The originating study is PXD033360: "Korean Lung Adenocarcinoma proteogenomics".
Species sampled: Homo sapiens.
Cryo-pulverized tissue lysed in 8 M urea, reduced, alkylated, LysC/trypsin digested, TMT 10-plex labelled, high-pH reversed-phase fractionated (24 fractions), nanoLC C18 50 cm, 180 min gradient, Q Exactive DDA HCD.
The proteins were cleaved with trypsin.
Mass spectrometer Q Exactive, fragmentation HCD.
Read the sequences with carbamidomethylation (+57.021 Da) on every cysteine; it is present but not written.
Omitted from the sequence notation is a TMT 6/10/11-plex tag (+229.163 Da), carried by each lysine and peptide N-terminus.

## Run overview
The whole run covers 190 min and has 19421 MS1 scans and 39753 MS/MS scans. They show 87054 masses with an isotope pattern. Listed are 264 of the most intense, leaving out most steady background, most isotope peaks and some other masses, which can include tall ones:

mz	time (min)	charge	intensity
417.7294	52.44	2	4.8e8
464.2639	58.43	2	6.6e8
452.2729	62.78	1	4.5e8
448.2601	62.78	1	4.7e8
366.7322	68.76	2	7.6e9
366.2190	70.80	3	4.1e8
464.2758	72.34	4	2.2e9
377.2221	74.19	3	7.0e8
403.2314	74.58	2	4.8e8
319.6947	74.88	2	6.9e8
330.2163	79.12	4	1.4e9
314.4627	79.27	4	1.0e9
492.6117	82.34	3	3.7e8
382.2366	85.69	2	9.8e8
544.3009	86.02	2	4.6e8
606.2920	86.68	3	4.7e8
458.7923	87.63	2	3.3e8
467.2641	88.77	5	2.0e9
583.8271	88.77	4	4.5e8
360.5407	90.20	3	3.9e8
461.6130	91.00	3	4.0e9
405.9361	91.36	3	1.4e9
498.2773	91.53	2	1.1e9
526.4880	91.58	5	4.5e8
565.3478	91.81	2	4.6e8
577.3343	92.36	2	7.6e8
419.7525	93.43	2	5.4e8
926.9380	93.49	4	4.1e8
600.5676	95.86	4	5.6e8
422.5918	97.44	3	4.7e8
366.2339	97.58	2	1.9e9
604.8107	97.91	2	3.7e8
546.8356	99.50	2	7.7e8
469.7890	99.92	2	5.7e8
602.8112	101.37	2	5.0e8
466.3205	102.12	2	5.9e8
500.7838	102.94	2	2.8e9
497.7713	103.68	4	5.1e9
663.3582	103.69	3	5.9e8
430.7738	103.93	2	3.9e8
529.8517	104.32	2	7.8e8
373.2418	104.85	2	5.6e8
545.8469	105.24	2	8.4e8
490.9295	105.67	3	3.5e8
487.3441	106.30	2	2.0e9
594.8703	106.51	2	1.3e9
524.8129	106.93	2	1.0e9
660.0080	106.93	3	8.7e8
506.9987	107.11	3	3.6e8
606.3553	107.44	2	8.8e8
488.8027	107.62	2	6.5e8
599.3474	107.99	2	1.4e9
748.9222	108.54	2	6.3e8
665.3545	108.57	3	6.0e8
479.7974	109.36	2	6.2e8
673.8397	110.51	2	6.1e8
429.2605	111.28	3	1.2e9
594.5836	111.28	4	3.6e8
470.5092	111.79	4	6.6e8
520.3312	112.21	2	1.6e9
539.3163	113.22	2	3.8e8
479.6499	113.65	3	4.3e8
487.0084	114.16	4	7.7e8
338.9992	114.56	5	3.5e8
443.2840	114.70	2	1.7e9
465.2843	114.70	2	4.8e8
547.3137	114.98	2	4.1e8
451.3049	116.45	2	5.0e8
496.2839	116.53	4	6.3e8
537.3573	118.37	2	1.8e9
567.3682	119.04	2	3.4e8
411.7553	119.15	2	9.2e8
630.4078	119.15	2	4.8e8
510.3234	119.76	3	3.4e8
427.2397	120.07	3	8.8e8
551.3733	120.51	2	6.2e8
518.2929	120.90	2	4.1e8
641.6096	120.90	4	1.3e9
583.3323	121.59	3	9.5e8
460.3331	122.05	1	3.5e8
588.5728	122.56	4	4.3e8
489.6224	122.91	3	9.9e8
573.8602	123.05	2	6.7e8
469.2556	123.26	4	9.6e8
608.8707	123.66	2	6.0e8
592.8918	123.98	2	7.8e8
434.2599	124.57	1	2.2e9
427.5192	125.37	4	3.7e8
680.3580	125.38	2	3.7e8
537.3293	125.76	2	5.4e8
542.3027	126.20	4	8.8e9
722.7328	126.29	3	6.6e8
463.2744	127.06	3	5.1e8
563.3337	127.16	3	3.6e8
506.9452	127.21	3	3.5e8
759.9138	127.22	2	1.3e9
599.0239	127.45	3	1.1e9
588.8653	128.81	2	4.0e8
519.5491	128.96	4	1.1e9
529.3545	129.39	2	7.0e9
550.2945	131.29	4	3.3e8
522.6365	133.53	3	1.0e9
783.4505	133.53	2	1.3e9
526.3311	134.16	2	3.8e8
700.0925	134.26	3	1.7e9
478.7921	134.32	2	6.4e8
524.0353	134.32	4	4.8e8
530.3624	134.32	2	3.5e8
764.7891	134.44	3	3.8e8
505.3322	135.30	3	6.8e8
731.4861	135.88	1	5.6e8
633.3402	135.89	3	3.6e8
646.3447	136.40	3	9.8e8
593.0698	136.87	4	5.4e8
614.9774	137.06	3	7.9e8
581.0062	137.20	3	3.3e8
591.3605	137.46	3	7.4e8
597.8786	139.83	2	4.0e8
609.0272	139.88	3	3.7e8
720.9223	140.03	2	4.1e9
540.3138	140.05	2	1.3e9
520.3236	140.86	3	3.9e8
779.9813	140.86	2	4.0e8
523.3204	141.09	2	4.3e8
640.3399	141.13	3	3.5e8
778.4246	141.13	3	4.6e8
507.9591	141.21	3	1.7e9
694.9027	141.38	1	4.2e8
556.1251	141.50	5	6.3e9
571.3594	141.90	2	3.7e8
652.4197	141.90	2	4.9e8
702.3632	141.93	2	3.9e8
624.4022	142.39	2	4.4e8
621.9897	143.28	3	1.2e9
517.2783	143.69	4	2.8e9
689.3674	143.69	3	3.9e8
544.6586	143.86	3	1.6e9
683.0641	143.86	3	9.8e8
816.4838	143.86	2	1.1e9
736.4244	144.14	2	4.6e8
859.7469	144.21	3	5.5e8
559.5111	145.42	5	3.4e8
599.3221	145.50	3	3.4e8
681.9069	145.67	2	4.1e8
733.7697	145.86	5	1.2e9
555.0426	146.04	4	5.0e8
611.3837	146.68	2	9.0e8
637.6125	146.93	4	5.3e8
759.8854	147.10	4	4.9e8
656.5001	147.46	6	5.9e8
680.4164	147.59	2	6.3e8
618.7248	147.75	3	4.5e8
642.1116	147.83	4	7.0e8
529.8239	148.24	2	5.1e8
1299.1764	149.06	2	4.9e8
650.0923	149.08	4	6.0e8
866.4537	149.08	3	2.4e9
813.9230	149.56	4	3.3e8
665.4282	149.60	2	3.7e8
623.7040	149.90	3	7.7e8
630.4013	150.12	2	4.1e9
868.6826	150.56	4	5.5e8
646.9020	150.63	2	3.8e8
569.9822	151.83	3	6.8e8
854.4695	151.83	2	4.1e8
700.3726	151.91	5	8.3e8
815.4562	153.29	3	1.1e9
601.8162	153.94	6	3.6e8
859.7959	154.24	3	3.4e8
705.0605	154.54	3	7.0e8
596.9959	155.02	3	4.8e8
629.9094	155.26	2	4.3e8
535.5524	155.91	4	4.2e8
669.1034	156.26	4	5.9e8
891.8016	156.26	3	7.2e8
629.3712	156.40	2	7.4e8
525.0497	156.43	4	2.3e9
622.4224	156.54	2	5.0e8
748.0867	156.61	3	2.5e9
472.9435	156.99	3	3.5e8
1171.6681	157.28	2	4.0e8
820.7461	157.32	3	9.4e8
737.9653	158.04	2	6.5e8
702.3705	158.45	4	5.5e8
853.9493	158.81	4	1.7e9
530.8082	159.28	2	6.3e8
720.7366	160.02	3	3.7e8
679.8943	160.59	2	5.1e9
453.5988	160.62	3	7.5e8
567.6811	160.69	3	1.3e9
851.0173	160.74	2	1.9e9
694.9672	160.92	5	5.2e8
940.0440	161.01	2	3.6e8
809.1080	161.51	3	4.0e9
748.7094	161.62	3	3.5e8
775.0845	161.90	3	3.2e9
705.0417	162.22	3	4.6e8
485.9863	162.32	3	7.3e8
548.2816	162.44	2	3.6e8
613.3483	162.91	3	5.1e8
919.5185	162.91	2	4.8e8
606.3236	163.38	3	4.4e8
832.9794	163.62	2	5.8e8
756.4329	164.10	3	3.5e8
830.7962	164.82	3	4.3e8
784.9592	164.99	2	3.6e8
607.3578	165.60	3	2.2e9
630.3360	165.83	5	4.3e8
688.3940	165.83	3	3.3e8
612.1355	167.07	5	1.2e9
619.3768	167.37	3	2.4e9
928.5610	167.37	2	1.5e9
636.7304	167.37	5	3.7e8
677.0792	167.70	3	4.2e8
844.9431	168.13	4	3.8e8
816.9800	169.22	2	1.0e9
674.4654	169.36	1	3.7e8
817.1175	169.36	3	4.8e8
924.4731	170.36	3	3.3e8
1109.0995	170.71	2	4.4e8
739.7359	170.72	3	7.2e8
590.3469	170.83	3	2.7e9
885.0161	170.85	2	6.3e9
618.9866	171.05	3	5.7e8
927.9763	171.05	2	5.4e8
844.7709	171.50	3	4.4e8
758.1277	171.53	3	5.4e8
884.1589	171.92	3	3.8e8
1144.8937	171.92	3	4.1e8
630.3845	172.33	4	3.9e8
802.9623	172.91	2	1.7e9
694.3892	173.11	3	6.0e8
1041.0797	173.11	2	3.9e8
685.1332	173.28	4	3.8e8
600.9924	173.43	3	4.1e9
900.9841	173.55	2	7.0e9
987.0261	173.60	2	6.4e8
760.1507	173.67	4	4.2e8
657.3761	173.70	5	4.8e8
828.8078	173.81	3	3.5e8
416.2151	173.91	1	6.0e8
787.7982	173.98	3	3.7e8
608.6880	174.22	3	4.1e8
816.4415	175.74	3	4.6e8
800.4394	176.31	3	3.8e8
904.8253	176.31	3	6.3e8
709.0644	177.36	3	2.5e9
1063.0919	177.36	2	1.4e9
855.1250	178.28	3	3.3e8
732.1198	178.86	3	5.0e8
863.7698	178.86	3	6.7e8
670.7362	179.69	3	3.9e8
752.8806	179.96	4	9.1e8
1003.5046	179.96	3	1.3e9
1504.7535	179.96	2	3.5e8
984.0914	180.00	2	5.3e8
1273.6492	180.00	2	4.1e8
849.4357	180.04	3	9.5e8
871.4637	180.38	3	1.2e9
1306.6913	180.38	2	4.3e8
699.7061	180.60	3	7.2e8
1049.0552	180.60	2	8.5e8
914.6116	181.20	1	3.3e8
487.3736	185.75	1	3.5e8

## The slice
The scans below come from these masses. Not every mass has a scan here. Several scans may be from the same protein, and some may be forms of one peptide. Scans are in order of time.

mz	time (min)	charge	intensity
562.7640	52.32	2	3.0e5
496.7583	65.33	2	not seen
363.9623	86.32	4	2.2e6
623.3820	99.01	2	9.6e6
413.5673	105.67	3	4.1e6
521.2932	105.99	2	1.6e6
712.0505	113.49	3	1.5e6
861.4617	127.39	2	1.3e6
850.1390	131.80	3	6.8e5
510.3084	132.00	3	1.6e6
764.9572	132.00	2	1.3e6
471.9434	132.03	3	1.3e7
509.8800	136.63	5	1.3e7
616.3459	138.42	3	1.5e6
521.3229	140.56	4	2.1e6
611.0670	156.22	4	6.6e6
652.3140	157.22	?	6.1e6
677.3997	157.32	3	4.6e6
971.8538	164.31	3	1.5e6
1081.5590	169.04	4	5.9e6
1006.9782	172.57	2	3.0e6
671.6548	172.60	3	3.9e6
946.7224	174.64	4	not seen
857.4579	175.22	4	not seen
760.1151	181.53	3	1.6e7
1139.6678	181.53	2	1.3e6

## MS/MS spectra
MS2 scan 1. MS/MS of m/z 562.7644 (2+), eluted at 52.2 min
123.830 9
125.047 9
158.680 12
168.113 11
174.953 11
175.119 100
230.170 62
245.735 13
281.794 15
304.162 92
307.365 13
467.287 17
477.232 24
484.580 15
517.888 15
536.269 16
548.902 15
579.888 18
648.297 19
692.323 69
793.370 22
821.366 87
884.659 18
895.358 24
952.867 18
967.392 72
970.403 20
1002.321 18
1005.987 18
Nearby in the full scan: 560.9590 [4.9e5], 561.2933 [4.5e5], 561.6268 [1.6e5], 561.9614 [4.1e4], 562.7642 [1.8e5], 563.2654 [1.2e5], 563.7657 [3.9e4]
Potential peptides:
- SCSQEER - weak
From: Phosphomannomutase 2 (PMM2, O15305), if the peptide is right
Peak labels: 175.12 [y1]; 230.17 [tag ion]; 304.16 [y2]; 477.23 [b2]; 536.27 [a3]; 648.30 [y5]; 692.32 [b4]; 793.37 [a5]; 821.37 [b5]

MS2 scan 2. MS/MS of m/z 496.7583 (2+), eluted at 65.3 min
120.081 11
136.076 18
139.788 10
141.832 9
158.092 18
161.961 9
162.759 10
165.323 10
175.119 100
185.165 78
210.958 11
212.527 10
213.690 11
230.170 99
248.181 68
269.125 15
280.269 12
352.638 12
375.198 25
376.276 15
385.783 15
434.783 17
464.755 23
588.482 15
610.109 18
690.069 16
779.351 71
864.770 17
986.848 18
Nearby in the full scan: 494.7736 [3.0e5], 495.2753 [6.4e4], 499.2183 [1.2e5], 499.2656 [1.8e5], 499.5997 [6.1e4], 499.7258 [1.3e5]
Potential peptides: no reliable match

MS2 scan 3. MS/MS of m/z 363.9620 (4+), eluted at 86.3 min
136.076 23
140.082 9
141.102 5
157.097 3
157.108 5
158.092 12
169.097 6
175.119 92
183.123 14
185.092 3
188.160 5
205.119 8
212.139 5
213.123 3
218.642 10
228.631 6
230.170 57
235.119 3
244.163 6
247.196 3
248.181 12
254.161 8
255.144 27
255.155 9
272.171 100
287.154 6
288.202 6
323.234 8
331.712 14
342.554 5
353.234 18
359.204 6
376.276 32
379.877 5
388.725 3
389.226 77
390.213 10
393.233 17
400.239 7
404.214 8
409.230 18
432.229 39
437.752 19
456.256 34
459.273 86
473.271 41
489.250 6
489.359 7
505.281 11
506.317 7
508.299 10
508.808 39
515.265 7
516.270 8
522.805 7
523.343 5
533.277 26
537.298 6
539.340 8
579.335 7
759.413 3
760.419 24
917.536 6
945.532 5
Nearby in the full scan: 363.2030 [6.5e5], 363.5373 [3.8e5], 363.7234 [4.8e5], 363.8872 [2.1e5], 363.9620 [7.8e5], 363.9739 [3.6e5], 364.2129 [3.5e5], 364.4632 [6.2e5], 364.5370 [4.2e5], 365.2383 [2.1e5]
Potential peptides:
- YLRDPAVHPR - very strong
From: Nucleoporin NUP188 (NUP188, Q5SRE5)
Peak labels: 136.08 [imm. Y]; 141.10 [PA-CO internal]; 157.11 [y1-H2O]; 158.09 [y1-NH3]; 169.10 [PA internal]; 175.12 [y1]; 205.12 [y3++]; 230.17 [tag ion]; 235.12 [HP internal]; 254.16 [y2-H2O]; 255.14 [y2-NH3]; 272.17 [y2]; 331.71 [b3++]; 389.23 [b4++]; 393.23 [b1]; 409.23 [y3]; 437.75 [b5++]; 473.27 [b6++]; 506.32 [b2]; 508.30 [y4]; 522.81 [b7++]; 579.34 [y5]; 760.42 [b4-NH3]; 917.54 [a6]; 945.53 [b6]

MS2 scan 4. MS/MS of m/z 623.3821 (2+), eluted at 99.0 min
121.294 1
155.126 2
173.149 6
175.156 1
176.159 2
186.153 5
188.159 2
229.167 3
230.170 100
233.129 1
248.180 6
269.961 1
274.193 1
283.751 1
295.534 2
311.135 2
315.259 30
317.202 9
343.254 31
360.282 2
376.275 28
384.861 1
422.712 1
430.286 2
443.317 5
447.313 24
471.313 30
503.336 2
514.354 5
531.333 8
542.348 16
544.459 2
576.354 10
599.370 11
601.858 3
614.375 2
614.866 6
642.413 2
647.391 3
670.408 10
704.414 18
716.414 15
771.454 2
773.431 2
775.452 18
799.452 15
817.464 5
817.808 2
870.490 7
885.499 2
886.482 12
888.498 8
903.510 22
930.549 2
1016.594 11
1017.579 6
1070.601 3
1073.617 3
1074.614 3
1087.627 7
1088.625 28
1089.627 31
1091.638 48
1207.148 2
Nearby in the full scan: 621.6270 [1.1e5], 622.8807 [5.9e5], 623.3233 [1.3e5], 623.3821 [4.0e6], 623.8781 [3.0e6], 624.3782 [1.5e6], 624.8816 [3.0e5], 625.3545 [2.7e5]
Potential peptides:
- IQAGAEAK - very strong
From: Melanoma-associated antigen D2 (MAGED2, Q9UNF1)
Peak labels: 230.17 [tag ion]; 315.26 [a1]; 343.25 [b1]; 376.28 [y1]; 430.29 [y2-NH3]; 443.32 [a2]; 447.31 [y2]; 471.31 [b2]; 514.35 [a3]; 542.35 [b3]; 576.35 [y3]; 599.37 [b4]; 614.38 [p-H2O++]; 614.87 [p-NH3++]; 642.41 [a5]; 647.39 [y4]; 670.41 [b5]; 704.41 [y5]; 771.45 [a6]; 775.45 [y6]; 799.45 [b6]; 870.49 [b7]; 885.50 [y7-H2O]; 886.48 [y7-NH3]; 903.51 [y7]
Probably co-isolated: SITPNEK, 2+, precursor 623.87. Ions: 531.33 [b3]; 716.41 [y4]; 817.46 [y5]; 930.55 [y6]

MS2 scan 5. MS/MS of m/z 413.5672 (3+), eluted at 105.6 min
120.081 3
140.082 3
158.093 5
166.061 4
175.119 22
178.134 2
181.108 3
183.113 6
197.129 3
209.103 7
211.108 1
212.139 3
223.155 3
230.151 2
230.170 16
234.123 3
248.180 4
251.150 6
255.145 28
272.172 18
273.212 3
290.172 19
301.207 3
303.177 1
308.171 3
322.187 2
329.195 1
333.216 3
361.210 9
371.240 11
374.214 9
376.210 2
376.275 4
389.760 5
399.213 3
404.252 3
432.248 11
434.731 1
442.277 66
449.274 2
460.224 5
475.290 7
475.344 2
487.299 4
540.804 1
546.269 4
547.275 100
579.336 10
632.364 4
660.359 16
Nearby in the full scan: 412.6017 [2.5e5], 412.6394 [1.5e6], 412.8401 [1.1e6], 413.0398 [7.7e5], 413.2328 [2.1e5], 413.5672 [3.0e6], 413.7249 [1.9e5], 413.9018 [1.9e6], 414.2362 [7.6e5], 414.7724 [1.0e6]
Potential peptides:
- MADLHAVPR - very strong
From: Dihydropyrimidinase-related protein 3 (DPYSL3, Q14195)
Peak labels: 158.09 [y1-NH3]; 175.12 [y1]; 181.11 [HA-CO internal]; 197.13 [VP internal]; 209.10 [HA internal]; 223.16 [LH-CO internal]; 230.17 [tag ion]; 251.15 [LH internal]; 255.15 [y2-NH3]; 272.17 [y2]; 290.17 [y5++]; 308.17 [HAV internal]; 322.19 [LHA internal]; 333.22 [a1]; 361.21 [b1]; 371.24 [y3]; 399.21 [b5++]; 404.25 [a2]; 432.25 [b2]; 434.73 [b6++]; 442.28 [y4]; 547.28 [b3]; 579.34 [y5]; 632.36 [a4]; 660.36 [b4]

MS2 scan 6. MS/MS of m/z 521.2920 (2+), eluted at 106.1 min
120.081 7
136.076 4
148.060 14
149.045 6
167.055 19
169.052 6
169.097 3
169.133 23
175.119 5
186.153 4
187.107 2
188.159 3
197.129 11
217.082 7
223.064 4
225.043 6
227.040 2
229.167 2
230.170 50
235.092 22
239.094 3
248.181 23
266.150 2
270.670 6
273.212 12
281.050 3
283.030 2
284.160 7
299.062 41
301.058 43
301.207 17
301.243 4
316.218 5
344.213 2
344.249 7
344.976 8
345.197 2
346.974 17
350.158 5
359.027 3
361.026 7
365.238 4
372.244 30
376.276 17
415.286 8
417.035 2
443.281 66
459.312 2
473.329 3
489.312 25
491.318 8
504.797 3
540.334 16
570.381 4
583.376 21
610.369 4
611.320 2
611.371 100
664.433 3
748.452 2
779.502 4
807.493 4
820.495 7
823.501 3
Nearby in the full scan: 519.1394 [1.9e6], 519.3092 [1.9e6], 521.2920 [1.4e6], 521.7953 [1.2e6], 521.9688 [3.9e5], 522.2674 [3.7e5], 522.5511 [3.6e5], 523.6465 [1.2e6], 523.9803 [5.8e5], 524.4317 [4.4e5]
Potential peptides:
- AAAPAPVSE - very strong
From: Calpastatin (CAST, P20810)
Peak labels: 148.06 [y1]; 169.10 [AP internal]; 169.13 [PV-CO internal]; 187.11 [VS internal]; 197.13 [PV internal]; 217.08 [y2-H2O]; 230.17 [tag ion]; 235.09 [y2]; 266.15 [PAP internal]; 273.21 [a1]; 284.16 [PVS internal]; 301.21 [b1]; 344.25 [a2]; 372.24 [b2]; 415.29 [a3]; 443.28 [b3]; 540.33 [b4]; 583.38 [a5]; 611.37 [b5]; 779.50 [a7]; 807.49 [b7]

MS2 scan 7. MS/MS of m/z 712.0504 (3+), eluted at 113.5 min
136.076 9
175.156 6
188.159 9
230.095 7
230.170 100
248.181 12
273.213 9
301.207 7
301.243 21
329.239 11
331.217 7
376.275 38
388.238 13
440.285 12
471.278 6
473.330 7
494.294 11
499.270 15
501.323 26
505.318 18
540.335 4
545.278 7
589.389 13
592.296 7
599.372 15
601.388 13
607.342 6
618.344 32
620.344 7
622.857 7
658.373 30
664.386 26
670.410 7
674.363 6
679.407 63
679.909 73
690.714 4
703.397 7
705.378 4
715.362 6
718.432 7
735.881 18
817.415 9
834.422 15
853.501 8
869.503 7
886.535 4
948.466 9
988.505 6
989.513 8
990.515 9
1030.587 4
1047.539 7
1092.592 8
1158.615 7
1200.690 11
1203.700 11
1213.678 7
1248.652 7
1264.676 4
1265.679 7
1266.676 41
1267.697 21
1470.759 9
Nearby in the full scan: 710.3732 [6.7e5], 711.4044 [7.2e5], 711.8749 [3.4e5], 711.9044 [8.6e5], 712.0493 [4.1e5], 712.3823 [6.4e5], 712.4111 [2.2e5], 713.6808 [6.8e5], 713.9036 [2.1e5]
Potential peptides:
- ASLYPCPETPQERK - very strong
From: V-type proton ATPase 116 kDa subunit a 1 (ATP6V0A1, Q93050)
Peak labels: 136.08 [imm. Y]; 230.17 [tag ion]; 273.21 [a1]; 301.21 [b1]; 331.22 [y3++]; 376.28 [y1]; 388.24 [b2]; 473.33 [a3]; 494.29 [y6++]; 501.32 [b3]; 545.28 [y11+++]; 607.34 [y8++]; 664.39 [b4]; 735.88 [y10++]; 817.42 [y11++]; 869.50 [y5-NH3]; 886.54 [y5]; 1213.68 [y8]; 1470.76 [y10]

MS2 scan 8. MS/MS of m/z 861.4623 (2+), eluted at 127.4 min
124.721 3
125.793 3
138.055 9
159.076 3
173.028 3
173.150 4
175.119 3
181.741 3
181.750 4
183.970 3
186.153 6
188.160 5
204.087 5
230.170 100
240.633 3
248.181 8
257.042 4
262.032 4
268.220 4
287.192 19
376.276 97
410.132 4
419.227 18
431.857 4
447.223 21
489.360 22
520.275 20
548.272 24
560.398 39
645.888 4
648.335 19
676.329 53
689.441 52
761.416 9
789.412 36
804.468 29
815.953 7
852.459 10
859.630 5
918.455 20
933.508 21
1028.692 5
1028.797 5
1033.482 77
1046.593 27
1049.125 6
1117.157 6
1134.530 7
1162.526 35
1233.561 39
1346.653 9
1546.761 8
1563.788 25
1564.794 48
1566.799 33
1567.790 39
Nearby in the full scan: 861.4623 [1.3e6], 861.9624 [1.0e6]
Potential peptides:
- GCTQLEDEALK - very strong
From: F-box/LRR-repeat protein 20 (FBXL20, Q96IG2) (or a close relative)
Peak labels: 230.17 [tag ion]; 287.19 [b1]; 376.28 [y1]; 419.23 [a2]; 447.22 [b2]; 489.36 [y2]; 520.28 [a3]; 548.27 [b3]; 560.40 [y3]; 648.34 [a4]; 676.33 [b4]; 689.44 [y4]; 761.42 [a5]; 789.41 [b5]; 804.47 [y5]; 852.46 [p-H2O++]; 918.46 [b6]; 933.51 [y6]; 1033.48 [b7]; 1046.59 [y7]; 1134.53 [a8]; 1162.53 [b8]; 1233.56 [b9]; 1346.65 [b10]

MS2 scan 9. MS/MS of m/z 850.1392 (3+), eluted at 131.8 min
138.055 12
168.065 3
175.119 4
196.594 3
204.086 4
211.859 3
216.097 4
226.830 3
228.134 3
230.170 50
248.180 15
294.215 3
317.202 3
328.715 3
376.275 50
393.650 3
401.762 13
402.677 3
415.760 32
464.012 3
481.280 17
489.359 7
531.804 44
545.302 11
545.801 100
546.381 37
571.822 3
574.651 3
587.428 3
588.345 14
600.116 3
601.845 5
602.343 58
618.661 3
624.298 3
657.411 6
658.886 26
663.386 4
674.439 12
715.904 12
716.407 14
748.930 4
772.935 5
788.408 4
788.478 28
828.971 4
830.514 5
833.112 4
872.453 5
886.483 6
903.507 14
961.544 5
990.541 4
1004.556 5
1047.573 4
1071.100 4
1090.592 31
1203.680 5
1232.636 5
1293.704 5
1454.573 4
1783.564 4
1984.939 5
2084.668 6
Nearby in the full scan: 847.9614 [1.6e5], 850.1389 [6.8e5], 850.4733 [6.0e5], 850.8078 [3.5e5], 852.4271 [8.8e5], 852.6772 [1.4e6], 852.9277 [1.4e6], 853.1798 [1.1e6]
Potential peptides:
- KGGEMEILNNTDNQGIK - very strong
From: Ras GTPase-activating-like protein IQGAP2 (IQGAP2, Q13576)
Peak labels: 216.10 [NT internal]; 228.13 [LN internal]; 230.17 [tag ion]; 294.22 [b1++]; 376.28 [y1]; 415.76 [b4++]; 481.28 [b5++]; 489.36 [y2]; 545.80 [b6++]; 546.38 [y3]; 587.43 [b1]; 602.34 [b7++]; 657.41 [y4-NH3]; 658.89 [b8++]; 674.44 [y4]; 715.90 [b9++]; 716.41 [b9++ M+1]; 772.94 [b10++]; 788.48 [y5]; 830.51 [b4]; 872.45 [b12-NH3++]; 886.48 [y6-NH3]; 903.51 [y6]; 961.54 [b5]; 1004.56 [y7]; 1090.59 [b6]; 1203.68 [b7]; 1232.64 [y9]

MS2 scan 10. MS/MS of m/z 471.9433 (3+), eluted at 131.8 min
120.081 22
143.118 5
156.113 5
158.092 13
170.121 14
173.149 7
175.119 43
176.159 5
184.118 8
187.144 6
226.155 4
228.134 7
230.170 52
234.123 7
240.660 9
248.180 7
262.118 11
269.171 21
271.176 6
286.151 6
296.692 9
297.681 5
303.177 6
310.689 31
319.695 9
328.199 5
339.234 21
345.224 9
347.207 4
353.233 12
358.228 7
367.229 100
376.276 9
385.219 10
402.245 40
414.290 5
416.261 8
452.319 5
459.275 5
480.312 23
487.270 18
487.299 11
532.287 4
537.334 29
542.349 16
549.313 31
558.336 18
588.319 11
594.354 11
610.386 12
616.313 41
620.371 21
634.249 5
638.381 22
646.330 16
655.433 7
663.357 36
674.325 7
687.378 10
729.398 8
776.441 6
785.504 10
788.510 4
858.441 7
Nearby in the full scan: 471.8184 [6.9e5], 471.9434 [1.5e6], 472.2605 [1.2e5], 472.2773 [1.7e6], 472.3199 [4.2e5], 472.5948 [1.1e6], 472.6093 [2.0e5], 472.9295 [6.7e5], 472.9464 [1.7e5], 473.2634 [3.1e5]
Potential peptides:
- HLGTLNFGGIR - very strong
From: V-type proton ATPase 116 kDa subunit a 1 (ATP6V0A1, Q93050)
Peak labels: 120.08 [imm. F]; 158.09 [y1-NH3]; 175.12 [y1]; 184.12 [b1++]; 228.13 [LN internal]; 230.17 [tag ion]; 234.12 [NF-CO internal]; 240.66 [b2++]; 262.12 [NF internal]; 269.17 [b3++]; 271.18 [y2-NH3]; 310.69 [b4-H2O++]; 319.70 [b4++]; 328.20 [y3-NH3]; 339.23 [a1]; 345.22 [y3]; 367.23 [b1]; 385.22 [y4-NH3]; 402.25 [y4]; 452.32 [a2]; 480.31 [b2]; 532.29 [y5-NH3]; 537.33 [b3]; 549.31 [y5]; 610.39 [a4]; 620.37 [b4-H2O]; 638.38 [b4]; 646.33 [y6-NH3]; 663.36 [y6]; 776.44 [y7]

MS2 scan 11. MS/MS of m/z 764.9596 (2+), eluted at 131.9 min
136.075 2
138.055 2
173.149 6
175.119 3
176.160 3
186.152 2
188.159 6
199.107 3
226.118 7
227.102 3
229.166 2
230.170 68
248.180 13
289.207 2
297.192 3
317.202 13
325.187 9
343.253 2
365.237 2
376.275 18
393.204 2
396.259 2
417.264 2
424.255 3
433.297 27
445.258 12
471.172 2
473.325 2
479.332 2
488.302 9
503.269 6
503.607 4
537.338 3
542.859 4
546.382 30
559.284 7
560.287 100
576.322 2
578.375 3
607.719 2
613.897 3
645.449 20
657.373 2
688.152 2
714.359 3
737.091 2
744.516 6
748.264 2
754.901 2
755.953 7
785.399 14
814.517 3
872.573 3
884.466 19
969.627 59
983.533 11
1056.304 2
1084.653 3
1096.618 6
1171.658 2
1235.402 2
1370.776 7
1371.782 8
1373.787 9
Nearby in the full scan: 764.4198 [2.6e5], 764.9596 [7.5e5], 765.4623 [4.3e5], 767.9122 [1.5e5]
Potential peptides:
- SQDPGAVVLGK - very strong
From: Phospholipid-transporting ATPase IA (ATP8A1, Q9Y2Q0)
Peak labels: 226.12 [PGA internal]; 230.17 [tag ion]; 289.21 [a1]; 317.20 [b1]; 325.19 [PGAV internal]; 376.28 [y1]; 417.26 [a2]; 424.26 [PGAVV internal]; 433.30 [y2]; 445.26 [b2]; 537.34 [PGAVVL internal]; 546.38 [y3]; 560.29 [b3]; 645.45 [y4]; 714.36 [b5]; 744.52 [y5]; 755.95 [p-H2O++]; 785.40 [b6]; 872.57 [y7]; 884.47 [b7]; 969.63 [y8]; 983.53 [b8]; 1084.65 [y9]; 1096.62 [b9]

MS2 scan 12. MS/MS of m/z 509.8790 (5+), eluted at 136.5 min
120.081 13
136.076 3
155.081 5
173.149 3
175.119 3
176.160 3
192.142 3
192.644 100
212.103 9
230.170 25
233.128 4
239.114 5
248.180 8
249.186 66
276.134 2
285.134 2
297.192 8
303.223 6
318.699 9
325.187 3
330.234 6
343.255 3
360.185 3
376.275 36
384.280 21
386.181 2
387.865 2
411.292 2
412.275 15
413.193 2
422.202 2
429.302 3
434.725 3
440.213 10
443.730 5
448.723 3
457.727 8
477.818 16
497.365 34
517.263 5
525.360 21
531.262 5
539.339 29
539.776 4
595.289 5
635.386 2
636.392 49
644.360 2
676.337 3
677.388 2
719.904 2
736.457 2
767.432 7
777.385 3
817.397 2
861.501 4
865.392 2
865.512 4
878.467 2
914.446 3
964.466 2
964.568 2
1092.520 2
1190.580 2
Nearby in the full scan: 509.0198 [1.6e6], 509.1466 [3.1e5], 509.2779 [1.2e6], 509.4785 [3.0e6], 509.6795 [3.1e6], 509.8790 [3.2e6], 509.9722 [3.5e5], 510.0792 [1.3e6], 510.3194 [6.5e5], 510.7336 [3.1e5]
Potential peptides:
- M[Oxidation]VIPGGIDVHTHFQMPYK as its M+1 isotope - very weak
- MVIP[Oxidation]GGIDVHTHFQMPYK as its M+1 isotope - very weak
The peaks do not settle the modification site.
From: Dihydropyrimidinase-related protein 3 (DPYSL3, Q14195), if the peptide is right
Peak labels, assuming the first: 120.08 [imm. F]; 136.08 [imm. Y]; 212.10 [PGG internal]; 230.17 [tag ion]; 318.70 [y3++]; 325.19 [IPGG internal]; 376.28 [y1]; 386.18 [THF internal]; 412.28 [b2-CH4SO]; 413.19 [HFQ internal]; 440.21 [PGGID internal]; 525.36 [b3-CH4SO]; 539.34 [y2]; 636.39 [y3]; 736.46 [b6-CH4SO]; 767.43 [y4]; 878.47 [y5-NH3]; 964.57 [b8-CH4SO]

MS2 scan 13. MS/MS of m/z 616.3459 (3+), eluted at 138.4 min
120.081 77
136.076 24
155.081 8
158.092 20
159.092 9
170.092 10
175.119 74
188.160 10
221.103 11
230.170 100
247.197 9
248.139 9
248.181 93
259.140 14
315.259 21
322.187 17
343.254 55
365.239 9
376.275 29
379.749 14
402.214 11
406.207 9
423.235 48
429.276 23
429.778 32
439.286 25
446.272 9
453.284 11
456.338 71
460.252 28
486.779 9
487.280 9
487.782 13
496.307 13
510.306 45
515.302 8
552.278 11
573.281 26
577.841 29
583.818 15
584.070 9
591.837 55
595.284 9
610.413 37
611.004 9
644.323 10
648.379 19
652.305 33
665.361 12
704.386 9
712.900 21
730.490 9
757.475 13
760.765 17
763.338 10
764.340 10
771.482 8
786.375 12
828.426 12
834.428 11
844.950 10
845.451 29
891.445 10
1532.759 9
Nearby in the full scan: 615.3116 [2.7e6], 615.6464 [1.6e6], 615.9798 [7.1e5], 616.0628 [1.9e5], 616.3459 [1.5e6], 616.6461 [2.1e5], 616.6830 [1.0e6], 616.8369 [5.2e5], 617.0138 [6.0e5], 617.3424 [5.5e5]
Potential peptides:
- KGNFNYIEFTR - very strong
From: Myosin regulatory light chain 12A (MYL12A, P19105) (or a close relative)
Peak labels: 120.08 [imm. F]; 136.08 [imm. Y]; 158.09 [y1-NH3]; 175.12 [y1]; 230.17 [tag ion]; 259.14 [y2-NH3]; 379.75 [b3++]; 406.21 [y3-NH3]; 423.24 [y3]; 453.28 [b4++]; 510.31 [b5++]; 552.28 [y4]; 591.84 [b6++]; 648.38 [b7++]; 665.36 [y5]; 704.39 [b8-NH3++]; 712.90 [b8++]; 730.49 [a3]; 828.43 [y6]

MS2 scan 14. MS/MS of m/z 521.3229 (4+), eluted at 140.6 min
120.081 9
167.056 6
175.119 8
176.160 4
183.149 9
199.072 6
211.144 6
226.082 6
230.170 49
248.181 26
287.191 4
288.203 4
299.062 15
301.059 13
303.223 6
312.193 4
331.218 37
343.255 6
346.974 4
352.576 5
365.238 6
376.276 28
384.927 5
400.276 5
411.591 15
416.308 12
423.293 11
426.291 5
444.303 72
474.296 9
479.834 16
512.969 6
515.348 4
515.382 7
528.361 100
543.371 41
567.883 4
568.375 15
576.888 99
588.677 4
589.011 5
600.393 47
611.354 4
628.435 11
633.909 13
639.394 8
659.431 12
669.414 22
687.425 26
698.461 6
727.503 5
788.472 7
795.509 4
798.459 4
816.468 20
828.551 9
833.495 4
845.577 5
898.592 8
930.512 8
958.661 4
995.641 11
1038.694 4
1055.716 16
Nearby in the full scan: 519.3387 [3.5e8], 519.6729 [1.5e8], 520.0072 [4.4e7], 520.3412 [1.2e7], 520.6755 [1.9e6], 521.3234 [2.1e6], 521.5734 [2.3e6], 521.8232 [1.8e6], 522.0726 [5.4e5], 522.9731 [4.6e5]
Potential peptides:
- TLVGSENPPLTVIRK - very strong
From: Ras GTPase-activating-like protein IQGAP2 (IQGAP2, Q13576)
Peak labels: 183.15 [PL-CO internal]; 211.14 [PL internal]; 230.17 [tag ion]; 303.22 [a1]; 312.19 [PLT internal]; 331.22 [b1]; 352.58 [y7+++]; 376.28 [y1]; 384.93 [y8+++]; 416.31 [a2]; 423.29 [y5++]; 426.29 [b2-H2O]; 444.30 [b2]; 479.83 [y6++]; 515.35 [y2-NH3]; 528.36 [y7++]; 543.37 [b3]; 567.88 [y8-H2O++]; 568.38 [y8-NH3++]; 576.89 [y8++]; 600.39 [b4]; 628.44 [y3-NH3]; 633.91 [y9++]; 659.43 [a5]; 669.41 [b5-H2O]; 687.43 [b5]; 727.50 [y4-NH3]; 788.47 [a6]; 798.46 [b6-H2O]; 816.47 [b6]; 828.55 [y5-NH3]; 845.58 [y5]; 930.51 [b7]; 958.66 [y6]; 1038.69 [y7-NH3]; 1055.72 [y7]

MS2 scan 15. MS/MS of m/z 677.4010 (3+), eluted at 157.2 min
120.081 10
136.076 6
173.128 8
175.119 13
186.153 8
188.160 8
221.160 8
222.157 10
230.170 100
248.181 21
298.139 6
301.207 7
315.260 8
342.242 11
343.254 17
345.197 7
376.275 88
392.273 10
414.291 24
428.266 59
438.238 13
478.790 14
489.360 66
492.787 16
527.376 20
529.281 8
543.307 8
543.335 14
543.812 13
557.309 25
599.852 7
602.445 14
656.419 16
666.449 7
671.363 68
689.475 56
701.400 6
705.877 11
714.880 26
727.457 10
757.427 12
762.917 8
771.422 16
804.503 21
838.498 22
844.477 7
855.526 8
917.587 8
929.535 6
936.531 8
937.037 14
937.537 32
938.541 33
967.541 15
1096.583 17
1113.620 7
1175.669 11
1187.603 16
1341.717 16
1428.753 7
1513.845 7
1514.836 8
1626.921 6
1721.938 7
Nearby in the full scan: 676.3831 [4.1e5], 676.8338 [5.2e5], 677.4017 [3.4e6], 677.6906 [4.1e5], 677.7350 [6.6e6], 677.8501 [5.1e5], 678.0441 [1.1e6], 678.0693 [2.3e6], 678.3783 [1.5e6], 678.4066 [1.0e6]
Potential peptides:
- LAIRGDEELDSLIK - very strong
From: Histone H2A.Z (H2AZ1, P0C0S5) (or a close relative)
Peak labels: 230.17 [tag ion]; 315.26 [a1]; 342.24 [b4++]; 343.25 [b1]; 376.28 [y1]; 414.29 [b2]; 428.27 [b6++]; 489.36 [y2]; 492.79 [b7++]; 527.38 [b3]; 557.31 [b8++]; 602.45 [y3]; 666.45 [b4-NH3]; 671.36 [b10++]; 689.48 [y4]; 705.88 [b11-H2O++]; 714.88 [b11++]; 771.42 [b12++]; 804.50 [y5]; 838.50 [b6-NH3]; 844.48 [y13++]; 855.53 [b6]; 917.59 [y6]; 967.54 [b7-NH3]; 1096.58 [b8-NH3]; 1113.62 [b8]; 1175.67 [y8]; 1341.72 [b10]; 1428.75 [b11]

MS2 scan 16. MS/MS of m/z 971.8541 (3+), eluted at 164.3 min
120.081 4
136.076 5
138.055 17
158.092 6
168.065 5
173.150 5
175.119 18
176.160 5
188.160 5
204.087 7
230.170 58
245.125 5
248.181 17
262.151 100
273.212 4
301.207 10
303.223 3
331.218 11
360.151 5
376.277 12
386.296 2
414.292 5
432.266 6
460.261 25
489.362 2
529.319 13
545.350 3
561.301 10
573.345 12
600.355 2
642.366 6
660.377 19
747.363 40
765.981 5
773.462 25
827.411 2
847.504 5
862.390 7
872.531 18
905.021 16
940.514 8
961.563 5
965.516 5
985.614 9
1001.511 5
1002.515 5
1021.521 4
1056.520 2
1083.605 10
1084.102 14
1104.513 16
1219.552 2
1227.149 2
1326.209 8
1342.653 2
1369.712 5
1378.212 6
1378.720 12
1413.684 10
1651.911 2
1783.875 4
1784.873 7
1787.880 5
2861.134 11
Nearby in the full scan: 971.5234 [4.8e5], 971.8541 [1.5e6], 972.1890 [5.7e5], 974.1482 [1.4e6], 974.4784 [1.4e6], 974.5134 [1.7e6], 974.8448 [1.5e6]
Potential peptides:
- TEISLVLTSKYDIEDGEAIDSR as its M+1 isotope - very strong
From: Ras GTPase-activating-like protein IQGAP2 (IQGAP2, Q13576)
Peak labels: 136.08 [imm. Y]; 158.09 [y1-NH3]; 175.12 [y1]; 230.17 [tag ion]; 245.13 [y2-NH3]; 262.15 [y2]; 303.22 [a1]; 331.22 [b1]; 360.15 [y3-NH3]; 432.27 [a2]; 460.26 [b2]; 545.35 [a3]; 561.30 [y5]; 573.35 [b3]; 642.37 [b4-H2O]; 660.38 [b4]; 747.36 [y7]; 765.98 [b10++]; 773.46 [b5]; 847.50 [b11++]; 862.39 [y8]; 872.53 [b6]; 905.02 [b12++]; 961.56 [b13++]; 965.52 [p-H2O+++]; 985.61 [b7]; 1083.61 [b15++]; 1084.10 [b15++ M+1]; 1104.51 [y10]; 1219.55 [y11]; 1227.15 [y20++]; 1326.21 [b20++]; 1369.71 [b21++]

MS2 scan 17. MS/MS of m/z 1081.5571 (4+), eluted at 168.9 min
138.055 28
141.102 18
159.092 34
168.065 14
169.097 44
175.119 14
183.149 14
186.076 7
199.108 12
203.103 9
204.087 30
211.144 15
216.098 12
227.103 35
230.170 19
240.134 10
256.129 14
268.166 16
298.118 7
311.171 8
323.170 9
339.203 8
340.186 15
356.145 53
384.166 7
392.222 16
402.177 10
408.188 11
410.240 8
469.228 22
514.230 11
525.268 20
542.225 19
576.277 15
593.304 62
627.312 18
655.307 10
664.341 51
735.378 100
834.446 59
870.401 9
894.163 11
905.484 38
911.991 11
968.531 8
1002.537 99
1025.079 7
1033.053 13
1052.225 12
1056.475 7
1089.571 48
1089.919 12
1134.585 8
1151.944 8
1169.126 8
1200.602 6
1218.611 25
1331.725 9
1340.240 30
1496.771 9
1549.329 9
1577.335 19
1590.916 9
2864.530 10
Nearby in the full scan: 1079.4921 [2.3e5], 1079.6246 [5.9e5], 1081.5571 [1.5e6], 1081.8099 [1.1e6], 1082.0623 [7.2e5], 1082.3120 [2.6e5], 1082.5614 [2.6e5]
Potential peptides:
- LPEEWSQWLGGSSWPGYVR[Deamidated]PLPPAAIESPAVAAPAYSR - very weak
- LPEEWSQ[Deamidated]WLGGSSWPGYVRPLPPAAIESPAVAAPAYSR - very weak
The peaks do not settle the modification site.
From: Heat shock protein beta-1 (HSPB1, P04792), if the peptide is right
Peak labels, assuming the first: 141.10 [PA-CO internal]; 159.09 [imm. W]; 169.10 [PA internal]; 175.12 [y1]; 183.15 [PL-CO internal]; 199.11 [PE-CO internal]; 211.14 [PL internal]; 216.10 [SQ internal]; 227.10 [PE internal]; 230.17 [tag ion]; 240.13 [PAA internal]; 256.13 [SPA internal]; 268.17 [PAV internal]; 311.17 [AAPA internal]; 339.20 [PAVA internal]; 356.15 [PEE internal]; 384.17 [WSQ-H2O internal]; 402.18 [WSQ internal]; 408.19 [y3-NH3]; 410.24 [PAVAA internal]; 542.23 [PEEW internal]; 576.28 [y5-NH3]; 593.30 [y5]; 664.34 [y6]; 735.38 [y7]; 834.45 [y8]; 905.48 [y9]; 1002.54 [y10]; 1089.57 [y11]; 1169.13 [y23-NH3++]; 1200.60 [y12-H2O]; 1218.61 [y12]; 1496.77 [b25++]

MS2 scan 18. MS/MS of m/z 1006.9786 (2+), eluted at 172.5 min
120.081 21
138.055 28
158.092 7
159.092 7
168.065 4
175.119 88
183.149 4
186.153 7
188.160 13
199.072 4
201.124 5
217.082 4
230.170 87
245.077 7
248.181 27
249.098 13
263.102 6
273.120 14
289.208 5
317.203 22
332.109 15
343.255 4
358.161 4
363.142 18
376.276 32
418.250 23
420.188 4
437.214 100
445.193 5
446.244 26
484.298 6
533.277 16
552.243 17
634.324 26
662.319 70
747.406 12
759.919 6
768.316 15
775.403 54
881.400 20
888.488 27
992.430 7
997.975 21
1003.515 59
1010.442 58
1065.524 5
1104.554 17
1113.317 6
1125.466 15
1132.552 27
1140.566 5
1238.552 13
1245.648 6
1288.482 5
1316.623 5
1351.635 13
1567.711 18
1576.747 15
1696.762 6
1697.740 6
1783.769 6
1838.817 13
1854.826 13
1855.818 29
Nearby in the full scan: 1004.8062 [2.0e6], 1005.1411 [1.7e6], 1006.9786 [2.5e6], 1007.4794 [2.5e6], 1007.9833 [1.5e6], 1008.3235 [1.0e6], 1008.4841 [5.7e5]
Potential peptides:
- SESELIDELSEDFDR - very strong
From: Calpastatin (CAST, P20810)
Peak labels: 120.08 [imm. F]; 158.09 [y1-NH3]; 175.12 [y1]; 199.07 [ES-H2O internal]; 201.12 [LS internal]; 217.08 [ES internal]; 230.17 [tag ion]; 245.08 [DE internal]; 263.10 [DF internal]; 273.12 [y2-NH3]; 289.21 [a1]; 317.20 [b1]; 332.11 [SED internal]; 358.16 [IDE internal]; 418.25 [a2]; 420.19 [y3-NH3]; 437.21 [y3]; 445.19 [DELS internal]; 446.24 [b2]; 533.28 [b3]; 552.24 [y4]; 634.32 [a4]; 662.32 [b4]; 747.41 [a5]; 768.32 [y6]; 775.40 [b5]; 881.40 [y7]; 888.49 [b6]; 992.43 [y8-H2O]; 997.98 [p-H2O++]; 1003.52 [b7]; 1010.44 [y8]; 1125.47 [y9]; 1132.55 [b8]; 1238.55 [y10]; 1245.65 [b9]; 1351.64 [y11]; 1567.71 [y13]; 1576.75 [b12]; 1696.76 [y14]

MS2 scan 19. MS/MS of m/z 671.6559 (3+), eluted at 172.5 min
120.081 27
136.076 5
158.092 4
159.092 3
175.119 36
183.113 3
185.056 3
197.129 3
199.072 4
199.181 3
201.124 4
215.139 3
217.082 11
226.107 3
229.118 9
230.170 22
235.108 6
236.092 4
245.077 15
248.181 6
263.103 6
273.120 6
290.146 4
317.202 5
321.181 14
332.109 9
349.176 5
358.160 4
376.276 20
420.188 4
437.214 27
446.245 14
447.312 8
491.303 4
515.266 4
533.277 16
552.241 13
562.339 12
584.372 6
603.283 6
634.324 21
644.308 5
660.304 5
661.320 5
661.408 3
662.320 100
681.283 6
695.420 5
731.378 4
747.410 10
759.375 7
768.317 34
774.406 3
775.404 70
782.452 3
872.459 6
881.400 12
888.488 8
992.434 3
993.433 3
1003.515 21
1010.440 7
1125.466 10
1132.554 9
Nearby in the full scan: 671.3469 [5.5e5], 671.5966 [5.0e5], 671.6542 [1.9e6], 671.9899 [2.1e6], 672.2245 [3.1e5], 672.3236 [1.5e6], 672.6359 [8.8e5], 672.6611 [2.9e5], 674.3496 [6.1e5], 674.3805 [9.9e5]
Same neutral mass as scan 18, in a different charge state and at about the same time. Recurring here: scan 18's b8, y1, y3, y4, y6, y7, y8 and y9.
Potential peptides:
- SESELIDELSEDFDR - very strong
From: Calpastatin (CAST, P20810)
Peak labels: 120.08 [imm. F]; 158.09 [y1-NH3]; 175.12 [y1]; 183.11 [LS-H2O internal]; 199.07 [ES-H2O internal]; 201.12 [LS internal]; 217.08 [ES internal]; 229.12 [ID internal]; 230.17 [tag ion]; 235.11 [DF-CO internal]; 245.08 [DE internal]; 263.10 [DF internal]; 273.12 [y2-NH3]; 290.15 [y2]; 317.20 [b1]; 332.11 [SED internal]; 358.16 [IDE internal]; 420.19 [y3-NH3]; 437.21 [y3]; 446.25 [b2]; 515.27 [b3-H2O]; 533.28 [b3]; 552.24 [y4]; 634.32 [a4]; 644.31 [b4-H2O]; 662.32 [b4]; 681.28 [y5]; 747.41 [a5]; 768.32 [y6]; 775.40 [b5]; 881.40 [y7]; 888.49 [b6]; 992.43 [y8-H2O]; 993.43 [y8-H2O M+1]; 1003.52 [b7]; 1010.44 [y8]; 1125.47 [y9]; 1132.55 [b8]

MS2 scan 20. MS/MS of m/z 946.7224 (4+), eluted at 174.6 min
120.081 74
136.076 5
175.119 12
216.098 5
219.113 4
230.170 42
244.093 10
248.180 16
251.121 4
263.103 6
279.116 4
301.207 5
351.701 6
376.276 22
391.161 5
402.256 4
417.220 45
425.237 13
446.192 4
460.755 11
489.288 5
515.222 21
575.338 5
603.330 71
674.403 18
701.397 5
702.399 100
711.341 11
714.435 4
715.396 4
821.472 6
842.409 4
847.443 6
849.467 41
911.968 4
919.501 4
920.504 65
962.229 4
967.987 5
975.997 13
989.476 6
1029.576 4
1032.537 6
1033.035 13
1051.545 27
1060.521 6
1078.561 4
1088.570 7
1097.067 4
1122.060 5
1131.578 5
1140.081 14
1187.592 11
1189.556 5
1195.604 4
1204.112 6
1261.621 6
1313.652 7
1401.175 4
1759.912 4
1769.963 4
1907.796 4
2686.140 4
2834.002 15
Potential peptides:
- ATSNVFAMFDQSQIQEFKEAFNM[Oxidation]IDQNR - strong
From: Myosin regulatory light chain 12A (MYL12A, P19105) (or a close relative)
Peak labels: 120.08 [imm. F]; 175.12 [y1]; 216.10 [QS internal]; 219.11 [FA internal]; 230.17 [tag ion]; 244.09 [DQ internal]; 251.12 [MF-CO internal]; 263.10 [FD internal]; 279.12 [MF internal]; 301.21 [b1]; 391.16 [FDQ internal]; 402.26 [b2]; 417.22 [y3]; 489.29 [b3]; 515.22 [y4-NH3]; 575.34 [a4]; 603.33 [b4]; 674.40 [a5]; 702.40 [b5]; 821.47 [a6]; 842.41 [y7-CH4SO]; 849.47 [b6]; 920.50 [b7]; 989.48 [y8-CH4SO]; 1051.55 [b8]; 1060.52 [y9-CH4SO]; 1189.56 [y10-CH4SO]

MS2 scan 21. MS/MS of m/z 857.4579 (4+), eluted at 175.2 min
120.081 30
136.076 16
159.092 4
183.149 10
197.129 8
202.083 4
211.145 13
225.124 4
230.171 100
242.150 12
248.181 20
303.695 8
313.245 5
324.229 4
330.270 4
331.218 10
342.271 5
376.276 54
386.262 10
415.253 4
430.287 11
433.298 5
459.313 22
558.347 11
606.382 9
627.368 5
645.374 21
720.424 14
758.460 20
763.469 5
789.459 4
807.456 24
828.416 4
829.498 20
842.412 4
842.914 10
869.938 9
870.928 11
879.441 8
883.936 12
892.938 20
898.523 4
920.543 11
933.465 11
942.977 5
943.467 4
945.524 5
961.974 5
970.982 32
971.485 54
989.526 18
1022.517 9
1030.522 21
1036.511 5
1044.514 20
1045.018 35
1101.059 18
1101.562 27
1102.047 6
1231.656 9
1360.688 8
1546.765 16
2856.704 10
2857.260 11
Potential peptides:
- TVQSLACLEEADHTVGFILQLSNFM[Oxidation]K as its M+1 isotope - strong
From: Nucleoporin NUP188 (NUP188, Q5SRE5)
Peak labels: 120.08 [imm. F]; 230.17 [tag ion]; 331.22 [b1]; 376.28 [y1]; 430.29 [b2]; 459.31 [y2-CH4SO]; 558.35 [b3]; 606.38 [y3-CH4SO]; 627.37 [b4-H2O]; 645.37 [b4]; 720.42 [y4-CH4SO]; 758.46 [b5]; 807.46 [y5-CH4SO]; 829.50 [b6]; 842.41 [b13++]; 842.91 [b13++ M+1]; 883.94 [b14-H2O++]; 892.94 [b14++]; 920.54 [y6-CH4SO]; 933.47 [b15-H2O++]; 961.97 [b16-H2O++]; 970.98 [b16++]; 971.49 [b16++ M+1]; 989.53 [b7]; 1044.51 [b17++]; 1045.02 [b17++ M+1]; 1101.06 [b18++]; 1101.56 [b18++ M+1]; 1231.66 [b9]; 1360.69 [b10]; 1546.77 [b12]

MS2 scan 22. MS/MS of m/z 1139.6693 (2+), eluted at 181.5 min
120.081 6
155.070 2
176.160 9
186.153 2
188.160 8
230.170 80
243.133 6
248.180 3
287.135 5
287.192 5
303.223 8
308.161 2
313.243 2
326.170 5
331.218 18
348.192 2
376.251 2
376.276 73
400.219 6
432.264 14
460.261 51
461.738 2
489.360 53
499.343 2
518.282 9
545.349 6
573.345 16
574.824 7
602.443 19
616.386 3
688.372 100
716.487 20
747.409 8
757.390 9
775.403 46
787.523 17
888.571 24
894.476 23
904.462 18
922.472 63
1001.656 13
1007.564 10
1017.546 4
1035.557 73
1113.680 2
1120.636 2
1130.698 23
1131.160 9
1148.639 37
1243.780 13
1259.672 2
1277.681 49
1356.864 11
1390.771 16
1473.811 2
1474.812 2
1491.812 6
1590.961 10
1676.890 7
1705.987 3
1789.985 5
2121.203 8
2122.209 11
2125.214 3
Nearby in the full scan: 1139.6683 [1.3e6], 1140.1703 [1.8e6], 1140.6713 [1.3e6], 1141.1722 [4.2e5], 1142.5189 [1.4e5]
Potential peptides:
- TELDSFLIEITANILK - very strong
From: 6-phosphogluconate dehydrogenase, decarboxylating (PGD, P52209)
Peak labels: 120.08 [imm. F]; 230.17 [tag ion]; 243.13 [EL internal]; 287.14 [TAN internal]; 303.22 [a1]; 331.22 [b1]; 348.19 [SFL internal]; 376.28 [y1]; 400.22 [ITAN internal]; 432.26 [a2]; 460.26 [b2]; 489.36 [y2]; 545.35 [a3]; 573.35 [b3]; 602.44 [y3]; 688.37 [b4]; 716.49 [y4]; 747.41 [a5]; 757.39 [b5-H2O]; 775.40 [b5]; 787.52 [y5]; 888.57 [y6]; 894.48 [a6]; 904.46 [b6-H2O]; 922.47 [b6]; 1001.66 [y7]; 1007.56 [a7]; 1017.55 [b7-H2O]; 1035.56 [b7]; 1113.68 [y8-NH3]; 1130.70 [y8]; 1131.16 [p-NH3++]; 1148.64 [b8]; 1243.78 [y9]; 1259.67 [b9-H2O]; 1277.68 [b9]; 1356.86 [y10]; 1390.77 [b10]; 1473.81 [b11-H2O]; 1474.81 [b11-H2O M+1]; 1491.81 [b11]; 1590.96 [y12]; 1676.89 [b13]; 1705.99 [y13]; 1789.99 [b14]

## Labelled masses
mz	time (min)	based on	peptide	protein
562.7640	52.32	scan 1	SCSQEER (only a guess)	PMM2, if the peptide is right
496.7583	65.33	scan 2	unassigned	-
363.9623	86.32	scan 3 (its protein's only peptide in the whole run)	YLRDPAVHPR	NUP188 (rests on one peptide)
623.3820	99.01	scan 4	IQAGAEAK	MAGED2
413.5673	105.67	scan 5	MADLHAVPR	DPYSL3
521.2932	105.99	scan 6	AAAPAPVSE	CAST
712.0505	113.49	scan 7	ASLYPCPETPQERK	ATP6V0A1
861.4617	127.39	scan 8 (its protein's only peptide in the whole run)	GCTQLEDEALK	FBXL20 (or a close relative) (rests on one peptide)
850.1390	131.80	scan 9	KGGEMEILNNTDNQGIK	IQGAP2
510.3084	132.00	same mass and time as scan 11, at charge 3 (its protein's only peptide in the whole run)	SQDPGAVVLGK	ATP8A1 (rests on one peptide)
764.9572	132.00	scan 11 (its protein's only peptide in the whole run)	SQDPGAVVLGK	ATP8A1 (rests on one peptide)
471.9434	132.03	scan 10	HLGTLNFGGIR	ATP6V0A1
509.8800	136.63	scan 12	M[Oxidation]VIPGGIDVHTHFQMPYK as its M+1 isotope (only a guess)	DPYSL3, if the peptide is right
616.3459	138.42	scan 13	KGNFNYIEFTR	MYL12A (or a close relative)
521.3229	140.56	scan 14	TLVGSENPPLTVIRK	IQGAP2
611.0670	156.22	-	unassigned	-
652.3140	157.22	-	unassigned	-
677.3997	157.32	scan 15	LAIRGDEELDSLIK	H2AZ1 (or a close relative)
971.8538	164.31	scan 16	TEISLVLTSKYDIEDGEAIDSR as its M+1 isotope	IQGAP2
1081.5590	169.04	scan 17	LPEEWSQWLGGSSWPGYVR[Deamidated]PLPPAAIESPAVAAPAYSR (only a guess)	HSPB1, if the peptide is right
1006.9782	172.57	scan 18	SESELIDELSEDFDR	CAST
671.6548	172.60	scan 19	SESELIDELSEDFDR	CAST
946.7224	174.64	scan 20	ATSNVFAMFDQSQIQEFKEAFNM[Oxidation]IDQNR	MYL12A (or a close relative)
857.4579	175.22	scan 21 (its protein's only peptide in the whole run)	TVQSLACLEEADHTVGFILQLSNFM[Oxidation]K as its M+1 isotope	NUP188 (rests on one peptide)
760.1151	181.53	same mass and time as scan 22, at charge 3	TELDSFLIEITANILK	PGD
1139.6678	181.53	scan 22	TELDSFLIEITANILK	PGD

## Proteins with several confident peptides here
- Scans 3 and 21: 2 peptides of Nucleoporin NUP188 (NUP188, Q5SRE5). These scans cover residues 1439-1464 and 1669-1678 of its 1749 residues.
- Scans 6, 18 and 19: 2 peptides of Calpastatin (CAST, P20810). These scans cover residues 364-378 and 397-405 of its 708 residues.
- Scans 7 and 10: 2 peptides of V-type proton ATPase 116 kDa subunit a 1 (ATP6V0A1, Q93050). These scans cover residues 242-255 and 667-677 of its 837 residues.
- Scans 9, 14 and 16: 3 peptides of Ras GTPase-activating-like protein IQGAP2 (IQGAP2, Q13576). These scans cover residues 772-786, 856-872 and 1276-1297 of its 1575 residues.
- Scans 13 and 20: 2 peptides of Myosin regulatory light chain 12A (MYL12A, P19105). These scans cover residues 17-44 and 150-160 of its 171 residues. Each could also come from a close relative.